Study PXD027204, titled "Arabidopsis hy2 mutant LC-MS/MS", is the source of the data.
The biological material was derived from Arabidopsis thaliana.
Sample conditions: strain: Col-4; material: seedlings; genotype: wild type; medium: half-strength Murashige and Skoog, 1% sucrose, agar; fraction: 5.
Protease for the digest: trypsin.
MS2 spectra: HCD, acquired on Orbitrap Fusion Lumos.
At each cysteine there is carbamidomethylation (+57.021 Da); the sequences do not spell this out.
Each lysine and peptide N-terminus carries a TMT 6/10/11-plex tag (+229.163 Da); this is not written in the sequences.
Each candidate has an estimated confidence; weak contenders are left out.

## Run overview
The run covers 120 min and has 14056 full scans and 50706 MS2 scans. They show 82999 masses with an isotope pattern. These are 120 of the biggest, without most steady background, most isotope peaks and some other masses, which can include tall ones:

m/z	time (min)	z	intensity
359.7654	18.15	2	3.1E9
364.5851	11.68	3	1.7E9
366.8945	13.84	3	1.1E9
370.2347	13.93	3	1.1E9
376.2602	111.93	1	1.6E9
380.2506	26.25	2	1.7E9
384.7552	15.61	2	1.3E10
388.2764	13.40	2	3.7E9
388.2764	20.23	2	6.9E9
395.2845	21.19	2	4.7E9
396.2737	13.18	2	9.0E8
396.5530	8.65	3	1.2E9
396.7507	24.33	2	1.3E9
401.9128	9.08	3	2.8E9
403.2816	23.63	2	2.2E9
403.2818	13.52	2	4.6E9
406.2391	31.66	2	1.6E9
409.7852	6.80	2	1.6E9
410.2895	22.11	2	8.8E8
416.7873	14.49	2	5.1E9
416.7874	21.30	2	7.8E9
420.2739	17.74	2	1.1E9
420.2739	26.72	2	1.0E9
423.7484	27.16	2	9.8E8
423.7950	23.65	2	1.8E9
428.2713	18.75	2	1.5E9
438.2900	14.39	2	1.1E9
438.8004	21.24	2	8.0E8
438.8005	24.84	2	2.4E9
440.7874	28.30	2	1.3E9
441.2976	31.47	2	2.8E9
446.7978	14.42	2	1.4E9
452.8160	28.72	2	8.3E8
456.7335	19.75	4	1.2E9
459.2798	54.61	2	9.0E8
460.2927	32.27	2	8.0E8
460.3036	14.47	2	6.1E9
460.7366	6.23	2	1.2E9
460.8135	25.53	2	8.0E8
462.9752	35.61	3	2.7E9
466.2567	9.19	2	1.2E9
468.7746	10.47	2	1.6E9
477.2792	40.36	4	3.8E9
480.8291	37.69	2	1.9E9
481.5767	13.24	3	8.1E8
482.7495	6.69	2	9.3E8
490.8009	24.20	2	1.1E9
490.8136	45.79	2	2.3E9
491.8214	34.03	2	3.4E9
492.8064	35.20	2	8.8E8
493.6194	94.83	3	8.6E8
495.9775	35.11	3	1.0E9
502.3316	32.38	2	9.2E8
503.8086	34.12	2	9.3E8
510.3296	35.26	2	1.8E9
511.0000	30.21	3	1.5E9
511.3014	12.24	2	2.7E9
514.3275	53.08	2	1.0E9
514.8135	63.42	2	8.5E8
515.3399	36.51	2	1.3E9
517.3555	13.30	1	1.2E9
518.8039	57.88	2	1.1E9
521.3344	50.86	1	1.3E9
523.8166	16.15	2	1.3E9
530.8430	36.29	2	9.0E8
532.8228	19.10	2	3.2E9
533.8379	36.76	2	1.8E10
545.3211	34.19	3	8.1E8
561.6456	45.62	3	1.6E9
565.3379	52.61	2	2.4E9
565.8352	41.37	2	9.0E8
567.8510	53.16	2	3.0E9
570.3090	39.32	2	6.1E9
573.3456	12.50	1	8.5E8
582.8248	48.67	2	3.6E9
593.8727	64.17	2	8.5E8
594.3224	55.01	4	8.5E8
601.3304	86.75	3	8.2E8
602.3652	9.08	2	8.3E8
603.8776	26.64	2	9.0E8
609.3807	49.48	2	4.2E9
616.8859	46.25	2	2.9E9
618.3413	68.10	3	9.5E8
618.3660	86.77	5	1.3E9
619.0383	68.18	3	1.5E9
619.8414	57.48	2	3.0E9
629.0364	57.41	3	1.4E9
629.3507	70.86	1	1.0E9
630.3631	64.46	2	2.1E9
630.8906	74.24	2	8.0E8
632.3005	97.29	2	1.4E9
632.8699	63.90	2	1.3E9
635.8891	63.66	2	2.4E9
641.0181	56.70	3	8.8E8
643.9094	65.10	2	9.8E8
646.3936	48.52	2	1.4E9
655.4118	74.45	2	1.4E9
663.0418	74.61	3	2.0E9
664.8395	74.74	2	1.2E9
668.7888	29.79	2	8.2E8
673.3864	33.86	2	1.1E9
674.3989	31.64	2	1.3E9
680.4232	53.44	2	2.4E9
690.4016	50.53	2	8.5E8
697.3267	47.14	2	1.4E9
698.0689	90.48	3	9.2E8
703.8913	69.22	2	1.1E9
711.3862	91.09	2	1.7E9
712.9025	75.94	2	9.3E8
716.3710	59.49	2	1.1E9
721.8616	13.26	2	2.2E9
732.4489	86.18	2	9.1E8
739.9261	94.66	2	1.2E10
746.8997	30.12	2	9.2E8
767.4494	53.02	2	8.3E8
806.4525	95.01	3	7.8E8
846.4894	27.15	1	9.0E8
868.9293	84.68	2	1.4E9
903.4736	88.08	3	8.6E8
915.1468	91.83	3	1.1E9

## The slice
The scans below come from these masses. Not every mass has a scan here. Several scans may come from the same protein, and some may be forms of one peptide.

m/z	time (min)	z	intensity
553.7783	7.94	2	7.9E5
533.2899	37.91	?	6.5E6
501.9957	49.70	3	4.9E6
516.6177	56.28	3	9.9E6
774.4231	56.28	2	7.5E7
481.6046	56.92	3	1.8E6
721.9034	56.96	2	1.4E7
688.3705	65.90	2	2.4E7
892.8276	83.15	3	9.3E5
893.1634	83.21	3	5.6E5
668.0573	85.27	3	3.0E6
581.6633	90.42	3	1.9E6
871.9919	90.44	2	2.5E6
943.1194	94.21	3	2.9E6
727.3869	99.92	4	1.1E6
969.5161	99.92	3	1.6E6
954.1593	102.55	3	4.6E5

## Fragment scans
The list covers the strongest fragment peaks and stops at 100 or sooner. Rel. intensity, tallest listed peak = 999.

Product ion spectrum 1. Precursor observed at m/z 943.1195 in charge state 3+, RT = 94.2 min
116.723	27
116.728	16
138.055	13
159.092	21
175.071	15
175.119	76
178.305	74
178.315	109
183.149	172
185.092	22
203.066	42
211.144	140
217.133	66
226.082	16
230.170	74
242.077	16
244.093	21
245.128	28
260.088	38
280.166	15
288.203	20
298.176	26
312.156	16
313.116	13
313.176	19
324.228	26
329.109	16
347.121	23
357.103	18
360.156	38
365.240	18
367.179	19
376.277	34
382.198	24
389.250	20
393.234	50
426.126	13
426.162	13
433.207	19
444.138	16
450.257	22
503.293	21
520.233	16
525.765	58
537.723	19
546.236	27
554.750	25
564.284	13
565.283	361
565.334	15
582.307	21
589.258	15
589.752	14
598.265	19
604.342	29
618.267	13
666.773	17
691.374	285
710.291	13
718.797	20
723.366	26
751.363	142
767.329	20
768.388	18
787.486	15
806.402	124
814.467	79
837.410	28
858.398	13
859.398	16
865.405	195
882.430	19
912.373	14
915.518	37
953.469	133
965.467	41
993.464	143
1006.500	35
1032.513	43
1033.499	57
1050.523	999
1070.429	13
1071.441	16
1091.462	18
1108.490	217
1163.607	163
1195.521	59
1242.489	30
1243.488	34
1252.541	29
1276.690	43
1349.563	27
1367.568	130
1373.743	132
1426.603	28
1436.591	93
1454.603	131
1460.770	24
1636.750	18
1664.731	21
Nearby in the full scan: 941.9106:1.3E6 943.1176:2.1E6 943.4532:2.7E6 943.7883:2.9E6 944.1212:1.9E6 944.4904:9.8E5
Assigned peaks:
- 159.09: W immonium
- 175.07: int DS-CO
- 175.12: y1
- 183.15: int PI-CO
- 185.09: int SP
- 203.07: int DS
- 211.14: int PI
- 217.13: int PF-CO
- 230.17: tag ion
- 242.08: int DSG-H2O
- 244.09: int QD
- 245.13: int PF
- 260.09: int DSG
- 280.17: int SPI-H2O
- 288.20: y2
- 298.18: int SPI
- 324.23: int PIL
- 347.12: int SGDS
- 360.16: int PFD
- 365.24: a1
- 389.25: y3
- 393.23: b1
- 450.26: b2
- 503.29: y4
- 525.77: y9++
- 565.28: b3
- 582.31: y10++
- 604.34: y5
- 691.37: y6
- 723.37: a4
- 751.36: b4
- 806.40: y7
- 837.41: a5
- 865.41: b5
- 953.47: y8
- 965.47: a6
- 993.46: b6
- 1032.51: y9-H2O
- 1033.50: y9-NH3
- 1050.52: y9
- 1091.46: b7-NH3
- 1108.49: b7
- 1163.61: y10
- 1195.52: b8
- 1252.54: b9
- 1276.69: y11
- 1349.56: b10-H2O
- 1367.57: b10
- 1373.74: y12
- 1426.60: a11
- 1436.59: b11-H2O
- 1454.60: b11
- 1460.77: y13
- 1636.75: a13
- 1664.73: b13
Peptide: YGDWNQDSGDSPILPFDSTNTLR
Assignment confidence: 0.99
Source protein: RING-type E3 ubiquitin transferase (At1g52780, F4IEK8)

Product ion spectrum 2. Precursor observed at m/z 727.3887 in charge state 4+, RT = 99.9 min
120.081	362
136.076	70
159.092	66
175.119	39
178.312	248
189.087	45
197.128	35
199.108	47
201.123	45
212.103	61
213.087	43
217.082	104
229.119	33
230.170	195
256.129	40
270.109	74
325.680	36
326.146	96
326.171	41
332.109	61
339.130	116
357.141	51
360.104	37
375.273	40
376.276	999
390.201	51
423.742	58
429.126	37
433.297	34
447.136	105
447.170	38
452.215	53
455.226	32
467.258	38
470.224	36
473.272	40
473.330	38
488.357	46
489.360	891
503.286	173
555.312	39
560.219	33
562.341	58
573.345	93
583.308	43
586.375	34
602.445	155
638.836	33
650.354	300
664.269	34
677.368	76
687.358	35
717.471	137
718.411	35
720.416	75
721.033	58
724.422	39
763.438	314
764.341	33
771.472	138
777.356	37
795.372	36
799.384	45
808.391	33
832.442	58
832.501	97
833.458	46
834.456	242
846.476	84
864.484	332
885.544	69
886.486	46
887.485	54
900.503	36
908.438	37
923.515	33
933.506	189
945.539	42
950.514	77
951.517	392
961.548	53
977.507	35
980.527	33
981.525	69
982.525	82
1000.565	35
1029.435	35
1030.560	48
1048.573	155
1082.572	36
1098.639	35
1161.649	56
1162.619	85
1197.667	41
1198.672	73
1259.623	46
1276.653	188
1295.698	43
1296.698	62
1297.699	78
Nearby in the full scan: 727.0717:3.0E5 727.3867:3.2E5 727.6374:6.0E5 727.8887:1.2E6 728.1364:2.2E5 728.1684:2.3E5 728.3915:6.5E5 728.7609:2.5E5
Assigned peaks:
- 120.08: F immonium
- 189.09: int TS
- 201.12: int SI
- 212.10: int PN
- 213.09: int PD
- 217.08: int SE
- 229.12: int DL
- 230.17: tag ion
- 270.11: int PDG
- 326.15: int PNN
- 332.11: int SED
- 357.14: int PDGS
- 360.10: int EDD
- 376.28: y1
- 390.20: b1
- 447.14: int SEDD
- 470.22: int PDGSI
- 489.36: y2
- 503.29: b2
- 583.31: int PDGSII
- 602.45: y3
- 650.35: b3
- 717.47: y4
- 763.44: b4
- 832.50: y5
- 846.48: b5-H2O
- 864.48: b5
- 933.51: b6-H2O
- 951.52: b6
- 961.55: y6
- 1030.56: b7-H2O
- 1048.57: b7
- 1161.65: y8
- 1162.62: b8
- 1259.62: b9-NH3
- 1276.65: b9
Peptide: CIFLTSPNNPDGSIISEDDLLK
Assignment confidence: 0.99
Source protein: Histidinol-phosphate aminotransferase 1, chloroplastic (HISN6A, B9DHD3)

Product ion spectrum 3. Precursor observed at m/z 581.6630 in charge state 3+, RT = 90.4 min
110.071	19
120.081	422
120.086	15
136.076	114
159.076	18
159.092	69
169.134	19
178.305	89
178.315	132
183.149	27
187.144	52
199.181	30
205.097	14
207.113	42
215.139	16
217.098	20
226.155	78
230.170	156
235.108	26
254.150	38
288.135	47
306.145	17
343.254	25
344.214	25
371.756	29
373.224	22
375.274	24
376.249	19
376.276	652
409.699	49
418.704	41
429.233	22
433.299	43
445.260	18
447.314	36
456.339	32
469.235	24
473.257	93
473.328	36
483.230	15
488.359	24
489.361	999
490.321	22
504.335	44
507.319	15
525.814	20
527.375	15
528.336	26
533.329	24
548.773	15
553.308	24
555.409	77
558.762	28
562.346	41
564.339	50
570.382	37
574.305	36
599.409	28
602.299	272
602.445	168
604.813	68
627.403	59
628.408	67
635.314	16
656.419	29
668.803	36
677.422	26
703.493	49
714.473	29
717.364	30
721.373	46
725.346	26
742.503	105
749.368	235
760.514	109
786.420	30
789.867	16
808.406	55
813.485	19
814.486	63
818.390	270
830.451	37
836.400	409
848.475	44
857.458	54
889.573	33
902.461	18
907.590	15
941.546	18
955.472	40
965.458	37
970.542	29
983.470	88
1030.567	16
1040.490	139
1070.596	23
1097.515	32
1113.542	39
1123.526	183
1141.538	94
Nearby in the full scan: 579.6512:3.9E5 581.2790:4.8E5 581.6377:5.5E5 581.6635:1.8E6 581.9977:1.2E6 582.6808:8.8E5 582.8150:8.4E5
Assigned peaks:
- 120.08: F immonium
- 159.08: int GT
- 187.14: int TI-CO
- 205.10: int FG
- 207.11: int FS-CO
- 215.14: int TI
- 217.10: int FS-H2O
- 230.17: tag ion
- 235.11: int FS
- 288.14: int FGT-H2O
- 306.15: int FGT
- 344.21: b1
- 371.76: y5-H2O++
- 376.28: y1
- 445.26: a2
- 473.26: b2
- 489.36: y2
- 562.35: y8-H2O++
- 574.31: a3
- 602.30: b3
- 602.45: y3
- 703.49: y4
- 721.37: a4
- 742.50: y5-H2O
- 749.37: b4
- 760.51: y5
- 808.41: a5
- 818.39: b5-H2O
- 836.40: b5
- 889.57: y6-H2O
- 907.59: y6
- 955.47: a6
- 965.46: b6-H2O
- 983.47: b6
- 1040.49: b7
- 1113.54: a8
- 1123.53: b8-H2O
- 1141.54: b8
Peptide: NEEFSFGTIIK
Assignment confidence: 0.99
Source protein: RING-type E3 ubiquitin transferase (At1g52780, F4IEK8)

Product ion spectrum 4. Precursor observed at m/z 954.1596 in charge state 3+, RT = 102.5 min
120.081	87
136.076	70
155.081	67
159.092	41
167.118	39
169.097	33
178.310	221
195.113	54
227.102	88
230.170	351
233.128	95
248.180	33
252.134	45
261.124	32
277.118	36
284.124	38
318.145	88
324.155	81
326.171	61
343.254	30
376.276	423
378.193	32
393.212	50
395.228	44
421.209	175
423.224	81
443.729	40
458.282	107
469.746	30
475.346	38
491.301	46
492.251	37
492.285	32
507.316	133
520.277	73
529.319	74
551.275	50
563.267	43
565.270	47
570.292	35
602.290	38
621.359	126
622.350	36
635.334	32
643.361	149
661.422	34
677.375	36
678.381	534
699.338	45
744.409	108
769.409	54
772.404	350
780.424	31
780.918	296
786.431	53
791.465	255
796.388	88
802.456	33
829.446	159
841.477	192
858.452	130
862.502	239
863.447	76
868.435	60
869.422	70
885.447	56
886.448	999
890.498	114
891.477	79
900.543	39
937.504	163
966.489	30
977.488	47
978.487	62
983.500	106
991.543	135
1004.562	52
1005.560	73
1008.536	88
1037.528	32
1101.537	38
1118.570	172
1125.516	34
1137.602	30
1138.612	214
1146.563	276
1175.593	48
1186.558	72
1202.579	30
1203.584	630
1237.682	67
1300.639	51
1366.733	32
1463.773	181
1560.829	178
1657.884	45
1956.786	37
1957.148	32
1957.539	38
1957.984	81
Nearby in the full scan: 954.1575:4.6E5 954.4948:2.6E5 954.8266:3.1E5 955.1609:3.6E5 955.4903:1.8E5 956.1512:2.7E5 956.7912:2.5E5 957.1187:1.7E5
Assigned peaks:
- 120.08: F immonium
- 136.08: Y immonium
- 155.08: int GP
- 167.12: int PP-CO
- 195.11: int PP
- 227.10: int PE
- 230.17: tag ion
- 233.13: int PY-CO
- 252.13: int GPP
- 261.12: int PY
- 277.12: int FE
- 318.15: int PYG
- 324.16: int PPE
- 326.17: int PEV
- 343.25: b1
- 376.28: y1
- 421.21: int PPPE
- 423.22: int PPEV
- 458.28: b2
- 507.32: y2
- 520.28: int PPPEV
- 529.32: b3
- 570.29: int PPEVF
- 621.36: y3
- 643.36: b4
- 678.38: y4
- 699.34: int PPEVFE
- 744.41: a5
- 772.40: b5
- 780.92: y12++
- 791.47: y5
- 829.45: y13++
- 858.45: a6
- 862.50: y6
- 868.44: b6-H2O
- 869.42: b6-NH3
- 886.45: b6
- 983.50: b7
- 991.54: y7
- 1118.57: a8
- 1138.61: y8
- 1146.56: b8
- 1175.59: a9
- 1186.56: b9-NH3
- 1203.58: b9
- 1237.68: y9
- 1300.64: b10
- 1366.73: y10
- 1463.77: y11
- 1560.83: y12
- 1657.88: y13
- 1957.98: y16-NH3
Peptide: LDANENPYGPPPEVFEALGNMK
Assignment confidence: 0.99
Source protein: Histidinol-phosphate aminotransferase 1, chloroplastic (HISN6A, B9DHD3)
Looks chimeric with: QYNLDNM[Oxidation]MDGFYIAPAFMDK, 3+, precursor 953.46. Ions: y2 491.30, b3 635.33, y4 769.41, b5 863.45, y6 937.50, b6 977.49, y7 1008.54

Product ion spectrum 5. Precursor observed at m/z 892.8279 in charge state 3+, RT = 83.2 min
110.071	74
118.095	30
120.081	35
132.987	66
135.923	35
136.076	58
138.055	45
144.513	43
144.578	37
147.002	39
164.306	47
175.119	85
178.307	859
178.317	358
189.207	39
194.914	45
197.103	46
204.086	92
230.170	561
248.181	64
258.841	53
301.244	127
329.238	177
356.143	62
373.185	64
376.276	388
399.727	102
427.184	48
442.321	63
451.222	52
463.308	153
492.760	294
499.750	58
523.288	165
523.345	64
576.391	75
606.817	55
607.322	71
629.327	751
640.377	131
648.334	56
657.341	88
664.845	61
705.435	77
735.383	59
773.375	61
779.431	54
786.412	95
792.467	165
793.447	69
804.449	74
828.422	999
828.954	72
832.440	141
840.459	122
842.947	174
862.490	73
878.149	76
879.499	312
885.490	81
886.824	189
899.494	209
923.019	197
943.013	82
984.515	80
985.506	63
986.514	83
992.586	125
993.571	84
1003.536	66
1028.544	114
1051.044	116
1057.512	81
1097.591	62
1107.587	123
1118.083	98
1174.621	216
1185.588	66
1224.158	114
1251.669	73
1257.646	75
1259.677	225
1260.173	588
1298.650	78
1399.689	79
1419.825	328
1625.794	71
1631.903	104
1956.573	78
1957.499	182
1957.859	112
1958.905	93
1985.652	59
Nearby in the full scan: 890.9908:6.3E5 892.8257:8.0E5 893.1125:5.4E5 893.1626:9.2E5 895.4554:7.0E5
Assigned peaks:
- 230.17: tag ion
- 301.24: a1
- 329.24: b1
- 376.28: y1
- 442.32: b2
- 463.31: y2
- 523.29: b7++
- 576.39: y3
- 629.33: b9++
- 705.44: y4
- 786.41: b13++
- 792.47: y5
- 804.45: a5
- 832.44: b5
- 842.95: b14++
- 879.50: y6
- 886.82: precursor-H2O+++
- 899.49: b15++
- 923.02: y16++
- 943.01: b16++
- 986.51: b17++
- 992.59: y7
- 1028.54: b7-NH3
- 1051.04: b18++
- 1107.59: b19++
- 1118.08: y19++
- 1174.62: y20++
- 1257.65: b9
- 1419.83: y12
- 1631.90: y14
Peptide: VLCTEGRPDGTGVLLSSELSK
Assignment confidence: 0.99
Source protein: Translation initiation factor eIF2B subunit alpha (At1g72340, A0A1P8AVS2)

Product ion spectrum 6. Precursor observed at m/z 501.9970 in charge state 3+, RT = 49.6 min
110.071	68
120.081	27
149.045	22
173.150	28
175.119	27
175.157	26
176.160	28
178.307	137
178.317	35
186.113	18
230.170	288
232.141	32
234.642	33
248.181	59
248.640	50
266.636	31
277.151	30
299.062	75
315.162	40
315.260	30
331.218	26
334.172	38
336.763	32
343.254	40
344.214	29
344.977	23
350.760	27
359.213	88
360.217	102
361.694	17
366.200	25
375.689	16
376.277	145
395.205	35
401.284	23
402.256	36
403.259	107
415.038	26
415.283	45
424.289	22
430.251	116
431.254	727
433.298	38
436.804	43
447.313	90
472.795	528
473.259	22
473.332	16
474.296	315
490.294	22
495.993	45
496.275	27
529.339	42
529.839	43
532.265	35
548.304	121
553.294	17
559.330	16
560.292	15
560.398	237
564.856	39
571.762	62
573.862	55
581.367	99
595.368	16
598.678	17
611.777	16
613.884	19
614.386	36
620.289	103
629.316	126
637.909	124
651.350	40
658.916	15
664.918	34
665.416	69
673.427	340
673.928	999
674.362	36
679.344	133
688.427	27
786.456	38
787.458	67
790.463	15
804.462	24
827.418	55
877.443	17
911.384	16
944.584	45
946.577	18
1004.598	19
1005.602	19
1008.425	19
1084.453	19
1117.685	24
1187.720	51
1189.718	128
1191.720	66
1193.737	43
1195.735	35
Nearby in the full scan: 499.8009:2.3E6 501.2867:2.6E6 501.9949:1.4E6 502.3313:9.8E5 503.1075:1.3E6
Assigned peaks:
- 230.17: tag ion
- 315.26: a1
- 343.25: b1
- 350.76: b2++
- 376.28: y1
- 415.28: b3++
- 447.31: y2
- 472.80: b4++
- 495.99: precursor-H2O+++
- 529.34: b5++
- 529.84: b5++ iso1
- 560.40: y3
- 564.86: b6++
- 581.37: y6++
- 786.46: y5-H2O
- 804.46: y5
- 944.58: b4
Peptide: LKEDLAK
Assignment confidence: 0.85
Source protein: Histidinol-phosphate aminotransferase 1, chloroplastic (HISN6A, B9DHD3) (or a close relative)
Looks chimeric with: NFGMPTPHGYR, 3+, precursor 502.59. Ions: y1 175.12, y3 395.21, y4 532.27, b3 548.30, y5 629.32, b4 679.34, y7 827.42, b6 877.44

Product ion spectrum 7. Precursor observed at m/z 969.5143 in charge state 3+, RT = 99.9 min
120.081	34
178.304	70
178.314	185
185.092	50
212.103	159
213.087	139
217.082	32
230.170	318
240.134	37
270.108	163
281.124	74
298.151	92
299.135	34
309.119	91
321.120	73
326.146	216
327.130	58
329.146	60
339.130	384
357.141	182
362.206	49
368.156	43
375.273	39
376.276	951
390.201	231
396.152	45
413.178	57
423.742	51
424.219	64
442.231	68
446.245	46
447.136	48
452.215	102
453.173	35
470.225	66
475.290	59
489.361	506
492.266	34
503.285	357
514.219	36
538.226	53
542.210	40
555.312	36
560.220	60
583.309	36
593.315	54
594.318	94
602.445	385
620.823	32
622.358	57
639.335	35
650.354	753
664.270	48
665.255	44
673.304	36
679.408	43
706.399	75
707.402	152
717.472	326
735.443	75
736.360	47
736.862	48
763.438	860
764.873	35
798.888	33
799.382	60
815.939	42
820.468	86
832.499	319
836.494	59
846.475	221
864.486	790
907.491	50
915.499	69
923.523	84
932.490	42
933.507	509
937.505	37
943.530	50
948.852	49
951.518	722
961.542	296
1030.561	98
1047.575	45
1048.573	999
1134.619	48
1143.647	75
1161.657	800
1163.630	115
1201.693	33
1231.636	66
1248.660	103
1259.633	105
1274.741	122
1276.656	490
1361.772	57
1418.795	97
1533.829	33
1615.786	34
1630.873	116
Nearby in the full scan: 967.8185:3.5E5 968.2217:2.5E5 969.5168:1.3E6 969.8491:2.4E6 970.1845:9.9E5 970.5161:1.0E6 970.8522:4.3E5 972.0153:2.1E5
The same neutral mass as scan 2, in a different charge state and at about the same time. Shared peaks include scan 2's b9, y1, y2, y3, y4, y5, y6 and y8.
Assigned peaks:
- 120.08: F immonium
- 185.09: int SP
- 212.10: int PN
- 213.09: int PD
- 217.08: int SE
- 230.17: tag ion
- 270.11: int PDG
- 281.12: int SPN-H2O
- 299.14: int SPN
- 326.15: int PNN
- 327.13: int NPD
- 357.14: int PDGS
- 362.21: a1
- 376.28: y1
- 390.20: b1
- 413.18: int SPNN
- 447.14: int SEDD
- 470.23: int PDGSI
- 475.29: a2
- 489.36: y2
- 503.29: b2
- 538.23: int PNNPD
- 583.31: int PDGSII
- 602.45: y3
- 622.36: a3
- 650.35: b3
- 717.47: y4
- 735.44: a4
- 763.44: b4
- 815.94: y13++
- 832.50: y5
- 836.49: a5
- 846.48: b5-H2O
- 864.49: b5
- 923.52: a6
- 933.51: b6-H2O
- 943.53: y6-H2O
- 951.52: b6
- 961.54: y6
- 1030.56: b7-H2O
- 1048.57: b7
- 1143.65: y8-H2O
- 1161.66: y8
- 1248.66: a9
- 1259.63: b9-NH3
- 1274.74: y9
- 1276.66: b9
- 1361.77: y10
- 1418.80: y11
- 1533.83: y12
- 1630.87: y13
Peptide: CIFLTSPNNPDGSIISEDDLLK
Assignment confidence: 0.99
Source protein: Histidinol-phosphate aminotransferase 1, chloroplastic (HISN6A, B9DHD3)

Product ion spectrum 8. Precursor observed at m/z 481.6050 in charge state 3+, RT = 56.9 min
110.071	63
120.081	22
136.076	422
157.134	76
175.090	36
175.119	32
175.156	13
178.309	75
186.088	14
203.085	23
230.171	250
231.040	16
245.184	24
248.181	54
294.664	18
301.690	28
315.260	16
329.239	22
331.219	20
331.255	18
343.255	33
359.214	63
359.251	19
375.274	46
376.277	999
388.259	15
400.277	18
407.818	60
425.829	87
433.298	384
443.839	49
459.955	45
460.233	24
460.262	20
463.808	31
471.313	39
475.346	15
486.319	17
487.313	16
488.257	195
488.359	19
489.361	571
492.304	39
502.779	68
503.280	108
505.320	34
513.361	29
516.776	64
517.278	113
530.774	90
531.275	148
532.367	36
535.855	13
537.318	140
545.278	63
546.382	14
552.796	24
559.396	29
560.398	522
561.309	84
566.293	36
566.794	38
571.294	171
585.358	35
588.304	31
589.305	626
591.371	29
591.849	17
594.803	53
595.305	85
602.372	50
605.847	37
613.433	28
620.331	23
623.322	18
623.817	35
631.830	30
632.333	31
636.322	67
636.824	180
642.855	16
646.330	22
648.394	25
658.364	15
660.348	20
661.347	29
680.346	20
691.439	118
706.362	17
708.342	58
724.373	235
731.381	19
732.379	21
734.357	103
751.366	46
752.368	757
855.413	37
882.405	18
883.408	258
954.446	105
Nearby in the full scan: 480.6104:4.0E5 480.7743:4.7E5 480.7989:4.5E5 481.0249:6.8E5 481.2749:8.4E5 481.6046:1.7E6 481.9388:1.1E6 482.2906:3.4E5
Assigned peaks:
- 136.08: Y immonium
- 175.09: int MA-CO
- 203.09: int MA
- 230.17: tag ion
- 245.18: y2++
- 331.22: a1
- 359.21: b1
- 359.25: y1-NH3
- 376.28: y1
- 460.26: a2
- 488.26: b2
- 489.36: y2
- 560.40: y3
- 561.31: a3
- 571.29: b3-H2O
- 589.31: b3
- 691.44: y4
- 724.37: a4
- 734.36: b4-H2O
- 752.37: b4
- 855.41: a5
- 883.41: b5
- 954.45: b6
Peptide: EETYMAIK
Assignment confidence: 0.99
Source protein: C-terminal processing peptidase (AT9943_LOCUS15915, A0A7G2EZ35)

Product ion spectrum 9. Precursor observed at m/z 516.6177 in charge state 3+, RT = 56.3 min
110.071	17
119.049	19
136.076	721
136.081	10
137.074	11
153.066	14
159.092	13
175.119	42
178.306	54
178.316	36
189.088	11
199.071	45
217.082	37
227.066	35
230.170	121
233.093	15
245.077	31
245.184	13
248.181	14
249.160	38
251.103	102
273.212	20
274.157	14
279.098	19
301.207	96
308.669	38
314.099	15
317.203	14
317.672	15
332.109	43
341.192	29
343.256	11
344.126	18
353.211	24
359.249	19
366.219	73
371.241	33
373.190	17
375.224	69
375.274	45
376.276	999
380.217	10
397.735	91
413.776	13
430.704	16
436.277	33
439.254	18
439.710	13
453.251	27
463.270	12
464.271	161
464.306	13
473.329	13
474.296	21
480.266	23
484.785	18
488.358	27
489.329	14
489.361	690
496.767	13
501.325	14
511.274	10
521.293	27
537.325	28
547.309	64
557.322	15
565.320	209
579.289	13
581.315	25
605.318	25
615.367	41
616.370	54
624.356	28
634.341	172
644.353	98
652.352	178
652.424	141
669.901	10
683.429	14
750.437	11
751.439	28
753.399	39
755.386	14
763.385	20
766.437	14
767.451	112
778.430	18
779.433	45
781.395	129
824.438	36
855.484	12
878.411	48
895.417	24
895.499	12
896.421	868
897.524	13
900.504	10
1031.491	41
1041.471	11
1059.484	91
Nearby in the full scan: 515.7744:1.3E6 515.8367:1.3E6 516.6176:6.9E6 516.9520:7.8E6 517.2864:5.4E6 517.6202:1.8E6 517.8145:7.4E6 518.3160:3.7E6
Assigned peaks:
- 136.08: Y immonium
- 189.09: int TS
- 199.07: int SE-H2O
- 217.08: int SE
- 227.07: int ED-H2O
- 230.17: tag ion
- 245.08: int ED
- 245.18: y2++
- 251.10: int DY-CO
- 273.21: a1
- 279.10: int DY
- 301.21: b1
- 314.10: int SED-H2O
- 332.11: int SED
- 359.25: y1-NH3
- 375.22: y4-H2O++
- 376.28: y1
- 436.28: a2
- 464.27: b2
- 489.36: y2
- 537.33: a3
- 547.31: b3-H2O
- 565.32: b3
- 624.36: a4
- 634.34: b4-H2O
- 652.35: b4
- 652.42: y3
- 753.40: a5
- 763.39: b5-H2O
- 767.45: y4
- 781.40: b5
- 878.41: b6-H2O
- 896.42: b6
- 1031.49: a7
- 1041.47: b7-H2O
- 1059.48: b7
Peptide: AYTSEDYLK
Assignment confidence: 0.99
Source protein: Sec-independent protein translocase protein TATB, chloroplastic (TATB, Q9XH75)

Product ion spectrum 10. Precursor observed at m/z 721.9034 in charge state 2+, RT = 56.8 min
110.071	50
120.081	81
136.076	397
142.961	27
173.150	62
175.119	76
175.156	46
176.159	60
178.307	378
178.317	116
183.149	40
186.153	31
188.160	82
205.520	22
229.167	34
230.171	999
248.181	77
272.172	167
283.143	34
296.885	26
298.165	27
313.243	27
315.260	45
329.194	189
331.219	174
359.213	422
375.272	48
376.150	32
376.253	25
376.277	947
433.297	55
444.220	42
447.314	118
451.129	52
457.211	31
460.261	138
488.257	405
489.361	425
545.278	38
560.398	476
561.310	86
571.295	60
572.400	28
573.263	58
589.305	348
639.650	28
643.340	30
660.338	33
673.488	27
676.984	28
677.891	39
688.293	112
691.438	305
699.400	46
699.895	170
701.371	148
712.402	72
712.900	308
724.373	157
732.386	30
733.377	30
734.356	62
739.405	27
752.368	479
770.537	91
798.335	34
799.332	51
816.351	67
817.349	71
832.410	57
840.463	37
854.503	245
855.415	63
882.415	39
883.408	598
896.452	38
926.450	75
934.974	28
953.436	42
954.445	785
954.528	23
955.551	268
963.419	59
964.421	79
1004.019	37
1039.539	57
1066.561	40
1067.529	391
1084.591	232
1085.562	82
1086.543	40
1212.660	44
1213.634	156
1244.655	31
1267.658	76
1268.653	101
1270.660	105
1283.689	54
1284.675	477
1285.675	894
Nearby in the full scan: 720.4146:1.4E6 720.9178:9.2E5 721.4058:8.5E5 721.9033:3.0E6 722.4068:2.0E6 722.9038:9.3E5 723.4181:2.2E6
Same neutral mass as scan 8, at another charge and at about the same time. Shared peaks include that scan's b3, b4, b5, b6, y1, y2, y3 and y4.
Assigned peaks:
- 136.08: Y immonium
- 230.17: tag ion
- 331.22: a1
- 359.21: b1
- 376.28: y1
- 460.26: a2
- 488.26: b2
- 489.36: y2
- 560.40: y3
- 561.31: a3
- 571.30: b3-H2O
- 589.31: b3
- 691.44: y4
- 712.90: precursor-H2O++
- 724.37: a4
- 734.36: b4-H2O
- 752.37: b4
- 854.50: y5
- 855.42: a5
- 883.41: b5
- 926.45: a6
- 954.45: b6
- 955.55: y6
- 1039.54: a7
- 1067.53: b7
- 1084.59: y7
Peptide: EETYMAIK
Assignment confidence: 0.99
Source protein: C-terminal processing peptidase (AT9943_LOCUS15915, A0A7G2EZ35)

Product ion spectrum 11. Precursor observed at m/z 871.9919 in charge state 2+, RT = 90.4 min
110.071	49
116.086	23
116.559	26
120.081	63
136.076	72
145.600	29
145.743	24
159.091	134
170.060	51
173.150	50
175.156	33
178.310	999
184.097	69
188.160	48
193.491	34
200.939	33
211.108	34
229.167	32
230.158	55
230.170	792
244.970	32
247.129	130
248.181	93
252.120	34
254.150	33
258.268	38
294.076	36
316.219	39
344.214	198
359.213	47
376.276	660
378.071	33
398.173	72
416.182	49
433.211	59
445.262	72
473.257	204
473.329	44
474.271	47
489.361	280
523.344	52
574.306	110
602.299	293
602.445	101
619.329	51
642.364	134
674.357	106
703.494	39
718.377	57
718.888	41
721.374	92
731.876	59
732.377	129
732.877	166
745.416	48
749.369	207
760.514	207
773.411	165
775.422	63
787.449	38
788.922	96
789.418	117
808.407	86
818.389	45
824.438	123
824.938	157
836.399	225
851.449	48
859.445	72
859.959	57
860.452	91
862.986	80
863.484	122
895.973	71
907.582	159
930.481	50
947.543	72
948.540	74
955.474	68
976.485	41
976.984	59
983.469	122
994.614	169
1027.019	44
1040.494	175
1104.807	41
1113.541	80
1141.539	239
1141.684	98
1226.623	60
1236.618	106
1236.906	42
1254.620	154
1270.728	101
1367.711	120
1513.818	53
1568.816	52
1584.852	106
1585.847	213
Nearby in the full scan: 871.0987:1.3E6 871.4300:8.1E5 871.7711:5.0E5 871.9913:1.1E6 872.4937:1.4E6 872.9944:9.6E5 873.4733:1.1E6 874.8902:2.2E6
The same neutral mass as scan 3, in a different charge state and at about the same time. The peaks in common include scan 3's b7, b8, y1, y2, y3, y4, y5 and y6.
Assigned peaks:
- 120.08: F immonium
- 230.17: tag ion
- 316.22: a1
- 344.21: b1
- 376.28: y1
- 445.26: a2
- 473.26: b2
- 489.36: y2
- 574.31: a3
- 602.30: b3
- 602.45: y3
- 703.49: y4
- 721.37: a4
- 749.37: b4
- 760.51: y5
- 808.41: a5
- 818.39: b5-H2O
- 836.40: b5
- 862.99: precursor-H2O++
- 863.48: precursor-NH3++
- 907.58: y6
- 955.47: a6
- 983.47: b6
- 994.61: y7
- 1040.49: b7
- 1113.54: a8
- 1141.54: b8
- 1141.68: y8
- 1226.62: a9
- 1236.62: b9-H2O
- 1254.62: b9
- 1270.73: y9
- 1367.71: b10
Peptide: NEEFSFGTIIK
Assignment confidence: 0.99
Source protein: RING-type E3 ubiquitin transferase (At1g52780, F4IEK8)

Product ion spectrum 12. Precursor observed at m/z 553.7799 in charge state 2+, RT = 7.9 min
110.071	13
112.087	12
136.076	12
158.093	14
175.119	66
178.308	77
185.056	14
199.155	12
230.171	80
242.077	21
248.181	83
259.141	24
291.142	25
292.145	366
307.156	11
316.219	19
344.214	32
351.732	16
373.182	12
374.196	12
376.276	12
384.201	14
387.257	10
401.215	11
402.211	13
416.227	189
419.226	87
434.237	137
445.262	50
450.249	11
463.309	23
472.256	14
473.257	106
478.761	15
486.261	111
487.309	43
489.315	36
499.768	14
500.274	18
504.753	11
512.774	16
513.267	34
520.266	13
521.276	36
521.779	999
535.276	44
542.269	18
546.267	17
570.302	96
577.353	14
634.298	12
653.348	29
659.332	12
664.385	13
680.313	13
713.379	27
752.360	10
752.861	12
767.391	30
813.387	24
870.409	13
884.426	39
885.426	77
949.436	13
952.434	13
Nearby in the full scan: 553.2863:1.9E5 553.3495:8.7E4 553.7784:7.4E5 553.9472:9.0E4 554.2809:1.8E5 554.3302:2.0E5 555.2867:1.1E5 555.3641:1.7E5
Assigned peaks:
- 112.09: R-NH3 immonium
- 158.09: y1-NH3
- 175.12: y1
- 230.17: tag ion
- 259.14: y2-NH3
- 316.22: a1
- 344.21: b1
- 373.18: y3-NH3
- 445.26: a2
- 473.26: b2
- 521.78: precursor-CH4SO++
- 570.30: b3
- 634.30: y5
- 653.35: b4-CH4SO
- 767.39: b5-CH4SO
Peptide: NEPM[Oxidation]NTR
Assignment confidence: 0.35
Source protein: C-terminal processing peptidase (AT9943_LOCUS15915, A0A7G2EZ35), if the peptide is right

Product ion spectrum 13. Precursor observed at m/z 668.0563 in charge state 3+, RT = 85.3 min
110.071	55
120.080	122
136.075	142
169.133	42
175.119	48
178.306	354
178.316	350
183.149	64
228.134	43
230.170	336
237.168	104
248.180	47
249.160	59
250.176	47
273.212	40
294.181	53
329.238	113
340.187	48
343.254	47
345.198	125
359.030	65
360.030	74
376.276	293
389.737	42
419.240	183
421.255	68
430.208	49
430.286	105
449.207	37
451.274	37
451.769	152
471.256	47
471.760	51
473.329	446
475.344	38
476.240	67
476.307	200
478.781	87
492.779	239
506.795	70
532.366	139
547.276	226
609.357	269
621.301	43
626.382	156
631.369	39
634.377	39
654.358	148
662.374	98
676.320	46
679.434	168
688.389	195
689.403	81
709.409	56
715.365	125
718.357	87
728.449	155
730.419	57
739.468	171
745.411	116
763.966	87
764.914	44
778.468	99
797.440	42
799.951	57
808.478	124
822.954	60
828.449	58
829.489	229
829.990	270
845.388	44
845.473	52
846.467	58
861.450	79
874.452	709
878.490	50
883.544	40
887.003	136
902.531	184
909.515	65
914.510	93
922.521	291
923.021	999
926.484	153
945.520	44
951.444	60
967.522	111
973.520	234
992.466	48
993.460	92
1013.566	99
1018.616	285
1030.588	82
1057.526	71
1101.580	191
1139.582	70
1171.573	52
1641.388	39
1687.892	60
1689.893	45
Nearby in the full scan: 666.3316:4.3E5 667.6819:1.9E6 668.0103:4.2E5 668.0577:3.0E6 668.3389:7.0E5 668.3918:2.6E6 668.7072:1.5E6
Assigned peaks:
- 120.08: F immonium
- 230.17: tag ion
- 340.19: int PIE
- 345.20: b1
- 376.28: y1
- 475.34: y2
- 476.24: b2
- 492.78: b7++
- 532.37: y3
- 547.28: b3
- 662.37: b10++
- 679.43: y4
- 715.37: b5
- 728.45: y11++
- 763.97: y12++
- 808.48: y5
- 828.45: b6
- 829.49: y13++
- 829.99: y13++ iso1
- 967.52: b7-NH3
- 1018.62: y7
Peptide: DMAPALRPIEFGVK
Assignment confidence: 0.99
Source protein: Translation initiation factor eIF2B subunit alpha (At1g72340, A0A1P8AVS2)

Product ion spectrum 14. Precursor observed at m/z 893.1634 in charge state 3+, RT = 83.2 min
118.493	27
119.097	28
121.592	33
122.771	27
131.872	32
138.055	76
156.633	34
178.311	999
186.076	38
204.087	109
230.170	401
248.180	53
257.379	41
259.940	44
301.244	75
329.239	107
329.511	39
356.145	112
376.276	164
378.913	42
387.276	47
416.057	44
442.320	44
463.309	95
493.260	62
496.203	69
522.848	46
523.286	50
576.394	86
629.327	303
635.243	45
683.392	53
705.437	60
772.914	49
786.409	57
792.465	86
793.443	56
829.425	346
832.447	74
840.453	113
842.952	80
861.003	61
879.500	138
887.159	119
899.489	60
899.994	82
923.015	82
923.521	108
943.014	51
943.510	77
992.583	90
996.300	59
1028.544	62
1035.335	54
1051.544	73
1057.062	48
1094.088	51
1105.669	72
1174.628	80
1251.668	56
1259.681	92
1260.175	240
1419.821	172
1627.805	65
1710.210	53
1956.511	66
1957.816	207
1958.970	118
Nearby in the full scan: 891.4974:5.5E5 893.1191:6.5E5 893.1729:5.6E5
Assigned peaks:
- 230.17: tag ion
- 301.24: a1
- 329.24: b1
- 376.28: y1
- 442.32: b2
- 463.31: y2
- 523.29: b7++
- 576.39: y3
- 629.33: b9++
- 705.44: y4
- 786.41: b13++
- 792.47: y5
- 832.45: b5
- 842.95: b14++
- 879.50: y6
- 887.16: precursor-NH3+++
- 899.49: b15++
- 899.99: b15++ iso1
- 923.02: y16++
- 923.52: y16++ iso1
- 943.01: b16++
- 943.51: b16++ iso1
- 992.58: y7
- 1028.54: b7-NH3
- 1105.67: y8
- 1174.63: y20++
- 1419.82: y12
Peptide: VLCTEGRPDGTGVLLSSELSK via the M+1 peak
Assignment confidence: 0.99
Source protein: Translation initiation factor eIF2B subunit alpha (At1g72340, A0A1P8AVS2)

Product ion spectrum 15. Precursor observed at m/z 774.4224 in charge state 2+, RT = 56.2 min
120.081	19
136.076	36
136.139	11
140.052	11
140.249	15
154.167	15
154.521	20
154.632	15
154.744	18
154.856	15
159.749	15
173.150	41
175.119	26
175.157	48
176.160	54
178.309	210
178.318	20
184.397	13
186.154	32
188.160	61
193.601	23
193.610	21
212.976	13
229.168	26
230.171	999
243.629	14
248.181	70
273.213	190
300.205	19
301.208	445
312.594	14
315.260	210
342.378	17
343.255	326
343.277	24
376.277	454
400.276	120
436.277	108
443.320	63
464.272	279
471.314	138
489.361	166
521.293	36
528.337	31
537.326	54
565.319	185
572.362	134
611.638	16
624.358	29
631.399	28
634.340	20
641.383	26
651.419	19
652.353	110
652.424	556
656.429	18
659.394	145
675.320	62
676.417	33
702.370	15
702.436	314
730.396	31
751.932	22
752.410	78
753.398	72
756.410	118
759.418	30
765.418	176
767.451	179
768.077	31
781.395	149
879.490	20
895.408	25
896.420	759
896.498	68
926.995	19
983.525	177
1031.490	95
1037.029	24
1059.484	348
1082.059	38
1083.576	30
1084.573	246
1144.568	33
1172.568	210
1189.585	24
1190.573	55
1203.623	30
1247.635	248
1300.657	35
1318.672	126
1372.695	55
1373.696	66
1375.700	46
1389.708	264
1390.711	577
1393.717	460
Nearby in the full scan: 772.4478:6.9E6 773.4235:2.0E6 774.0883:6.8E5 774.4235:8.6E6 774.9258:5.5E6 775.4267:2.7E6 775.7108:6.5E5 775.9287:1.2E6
The same neutral mass as scan 9, at another charge and at about the same time. The peaks in common include scan 9's b4, b5, b6, b7, y1, y2, y3 and y4.
Assigned peaks:
- 136.08: Y immonium
- 230.17: tag ion
- 273.21: a1
- 301.21: b1
- 376.28: y1
- 436.28: a2
- 464.27: b2
- 489.36: y2
- 537.33: a3
- 565.32: b3
- 624.36: a4
- 634.34: b4-H2O
- 652.35: b4
- 652.42: y3
- 753.40: a5
- 765.42: precursor-H2O++
- 767.45: y4
- 781.40: b5
- 896.42: b6
- 896.50: y5
- 983.53: y6
- 1031.49: a7
- 1059.48: b7
- 1084.57: y7
- 1144.57: a8
- 1172.57: b8
- 1247.64: y8
Peptide: AYTSEDYLK
Assignment confidence: 0.99
Source protein: Sec-independent protein translocase protein TATB, chloroplastic (TATB, Q9XH75)

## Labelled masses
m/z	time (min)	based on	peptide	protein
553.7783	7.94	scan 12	NEPM[Oxidation]NTR (only a guess)	C-terminal processing peptidase (A0A7G2EZ35), if the peptide is right
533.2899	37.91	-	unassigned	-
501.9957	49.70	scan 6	LKEDLAK	HISN6A (or a close relative)
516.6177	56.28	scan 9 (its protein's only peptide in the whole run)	AYTSEDYLK	TATB (rests on one peptide)
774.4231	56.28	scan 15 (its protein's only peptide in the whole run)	AYTSEDYLK	TATB (rests on one peptide)
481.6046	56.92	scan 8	EETYMAIK	C-terminal processing peptidase (A0A7G2EZ35)
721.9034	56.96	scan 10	EETYMAIK	C-terminal processing peptidase (A0A7G2EZ35)
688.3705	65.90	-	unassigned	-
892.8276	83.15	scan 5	VLCTEGRPDGTGVLLSSELSK	Translation initiation factor eIF2B subunit alpha (A0A1P8AVS2)
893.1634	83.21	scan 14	VLCTEGRPDGTGVLLSSELSK via the M+1 peak	Translation initiation factor eIF2B subunit alpha (A0A1P8AVS2)
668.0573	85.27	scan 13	DMAPALRPIEFGVK	Translation initiation factor eIF2B subunit alpha (A0A1P8AVS2)
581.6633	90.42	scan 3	NEEFSFGTIIK	RING-type E3 ubiquitin transferase (F4IEK8)
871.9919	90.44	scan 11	NEEFSFGTIIK	RING-type E3 ubiquitin transferase (F4IEK8)
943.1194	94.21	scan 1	YGDWNQDSGDSPILPFDSTNTLR	RING-type E3 ubiquitin transferase (F4IEK8)
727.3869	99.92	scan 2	CIFLTSPNNPDGSIISEDDLLK	HISN6A
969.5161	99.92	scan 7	CIFLTSPNNPDGSIISEDDLLK	HISN6A
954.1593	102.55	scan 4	LDANENPYGPPPEVFEALGNMK	HISN6A

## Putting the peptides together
- Scans 1, 3 and 11: 2 peptides of RING-type E3 ubiquitin transferase (At1g52780, F4IEK8). These scans cover residues 92-114 and 524-534 of its 1059 residues.
- Scans 2, 4, 6 and 7: 3 peptides of Histidinol-phosphate aminotransferase 1, chloroplastic (HISN6A, B9DHD3). These scans cover residues 94-115, 215-236 and 373-379 of its 417 residues. 1 of the peptides could also come from a close relative.
- Scans 5, 13 and 14: 2 peptides of Translation initiation factor eIF2B subunit alpha (At1g72340, A0A1P8AVS2). These scans cover residues 257-277 and 352-365 of its 409 residues.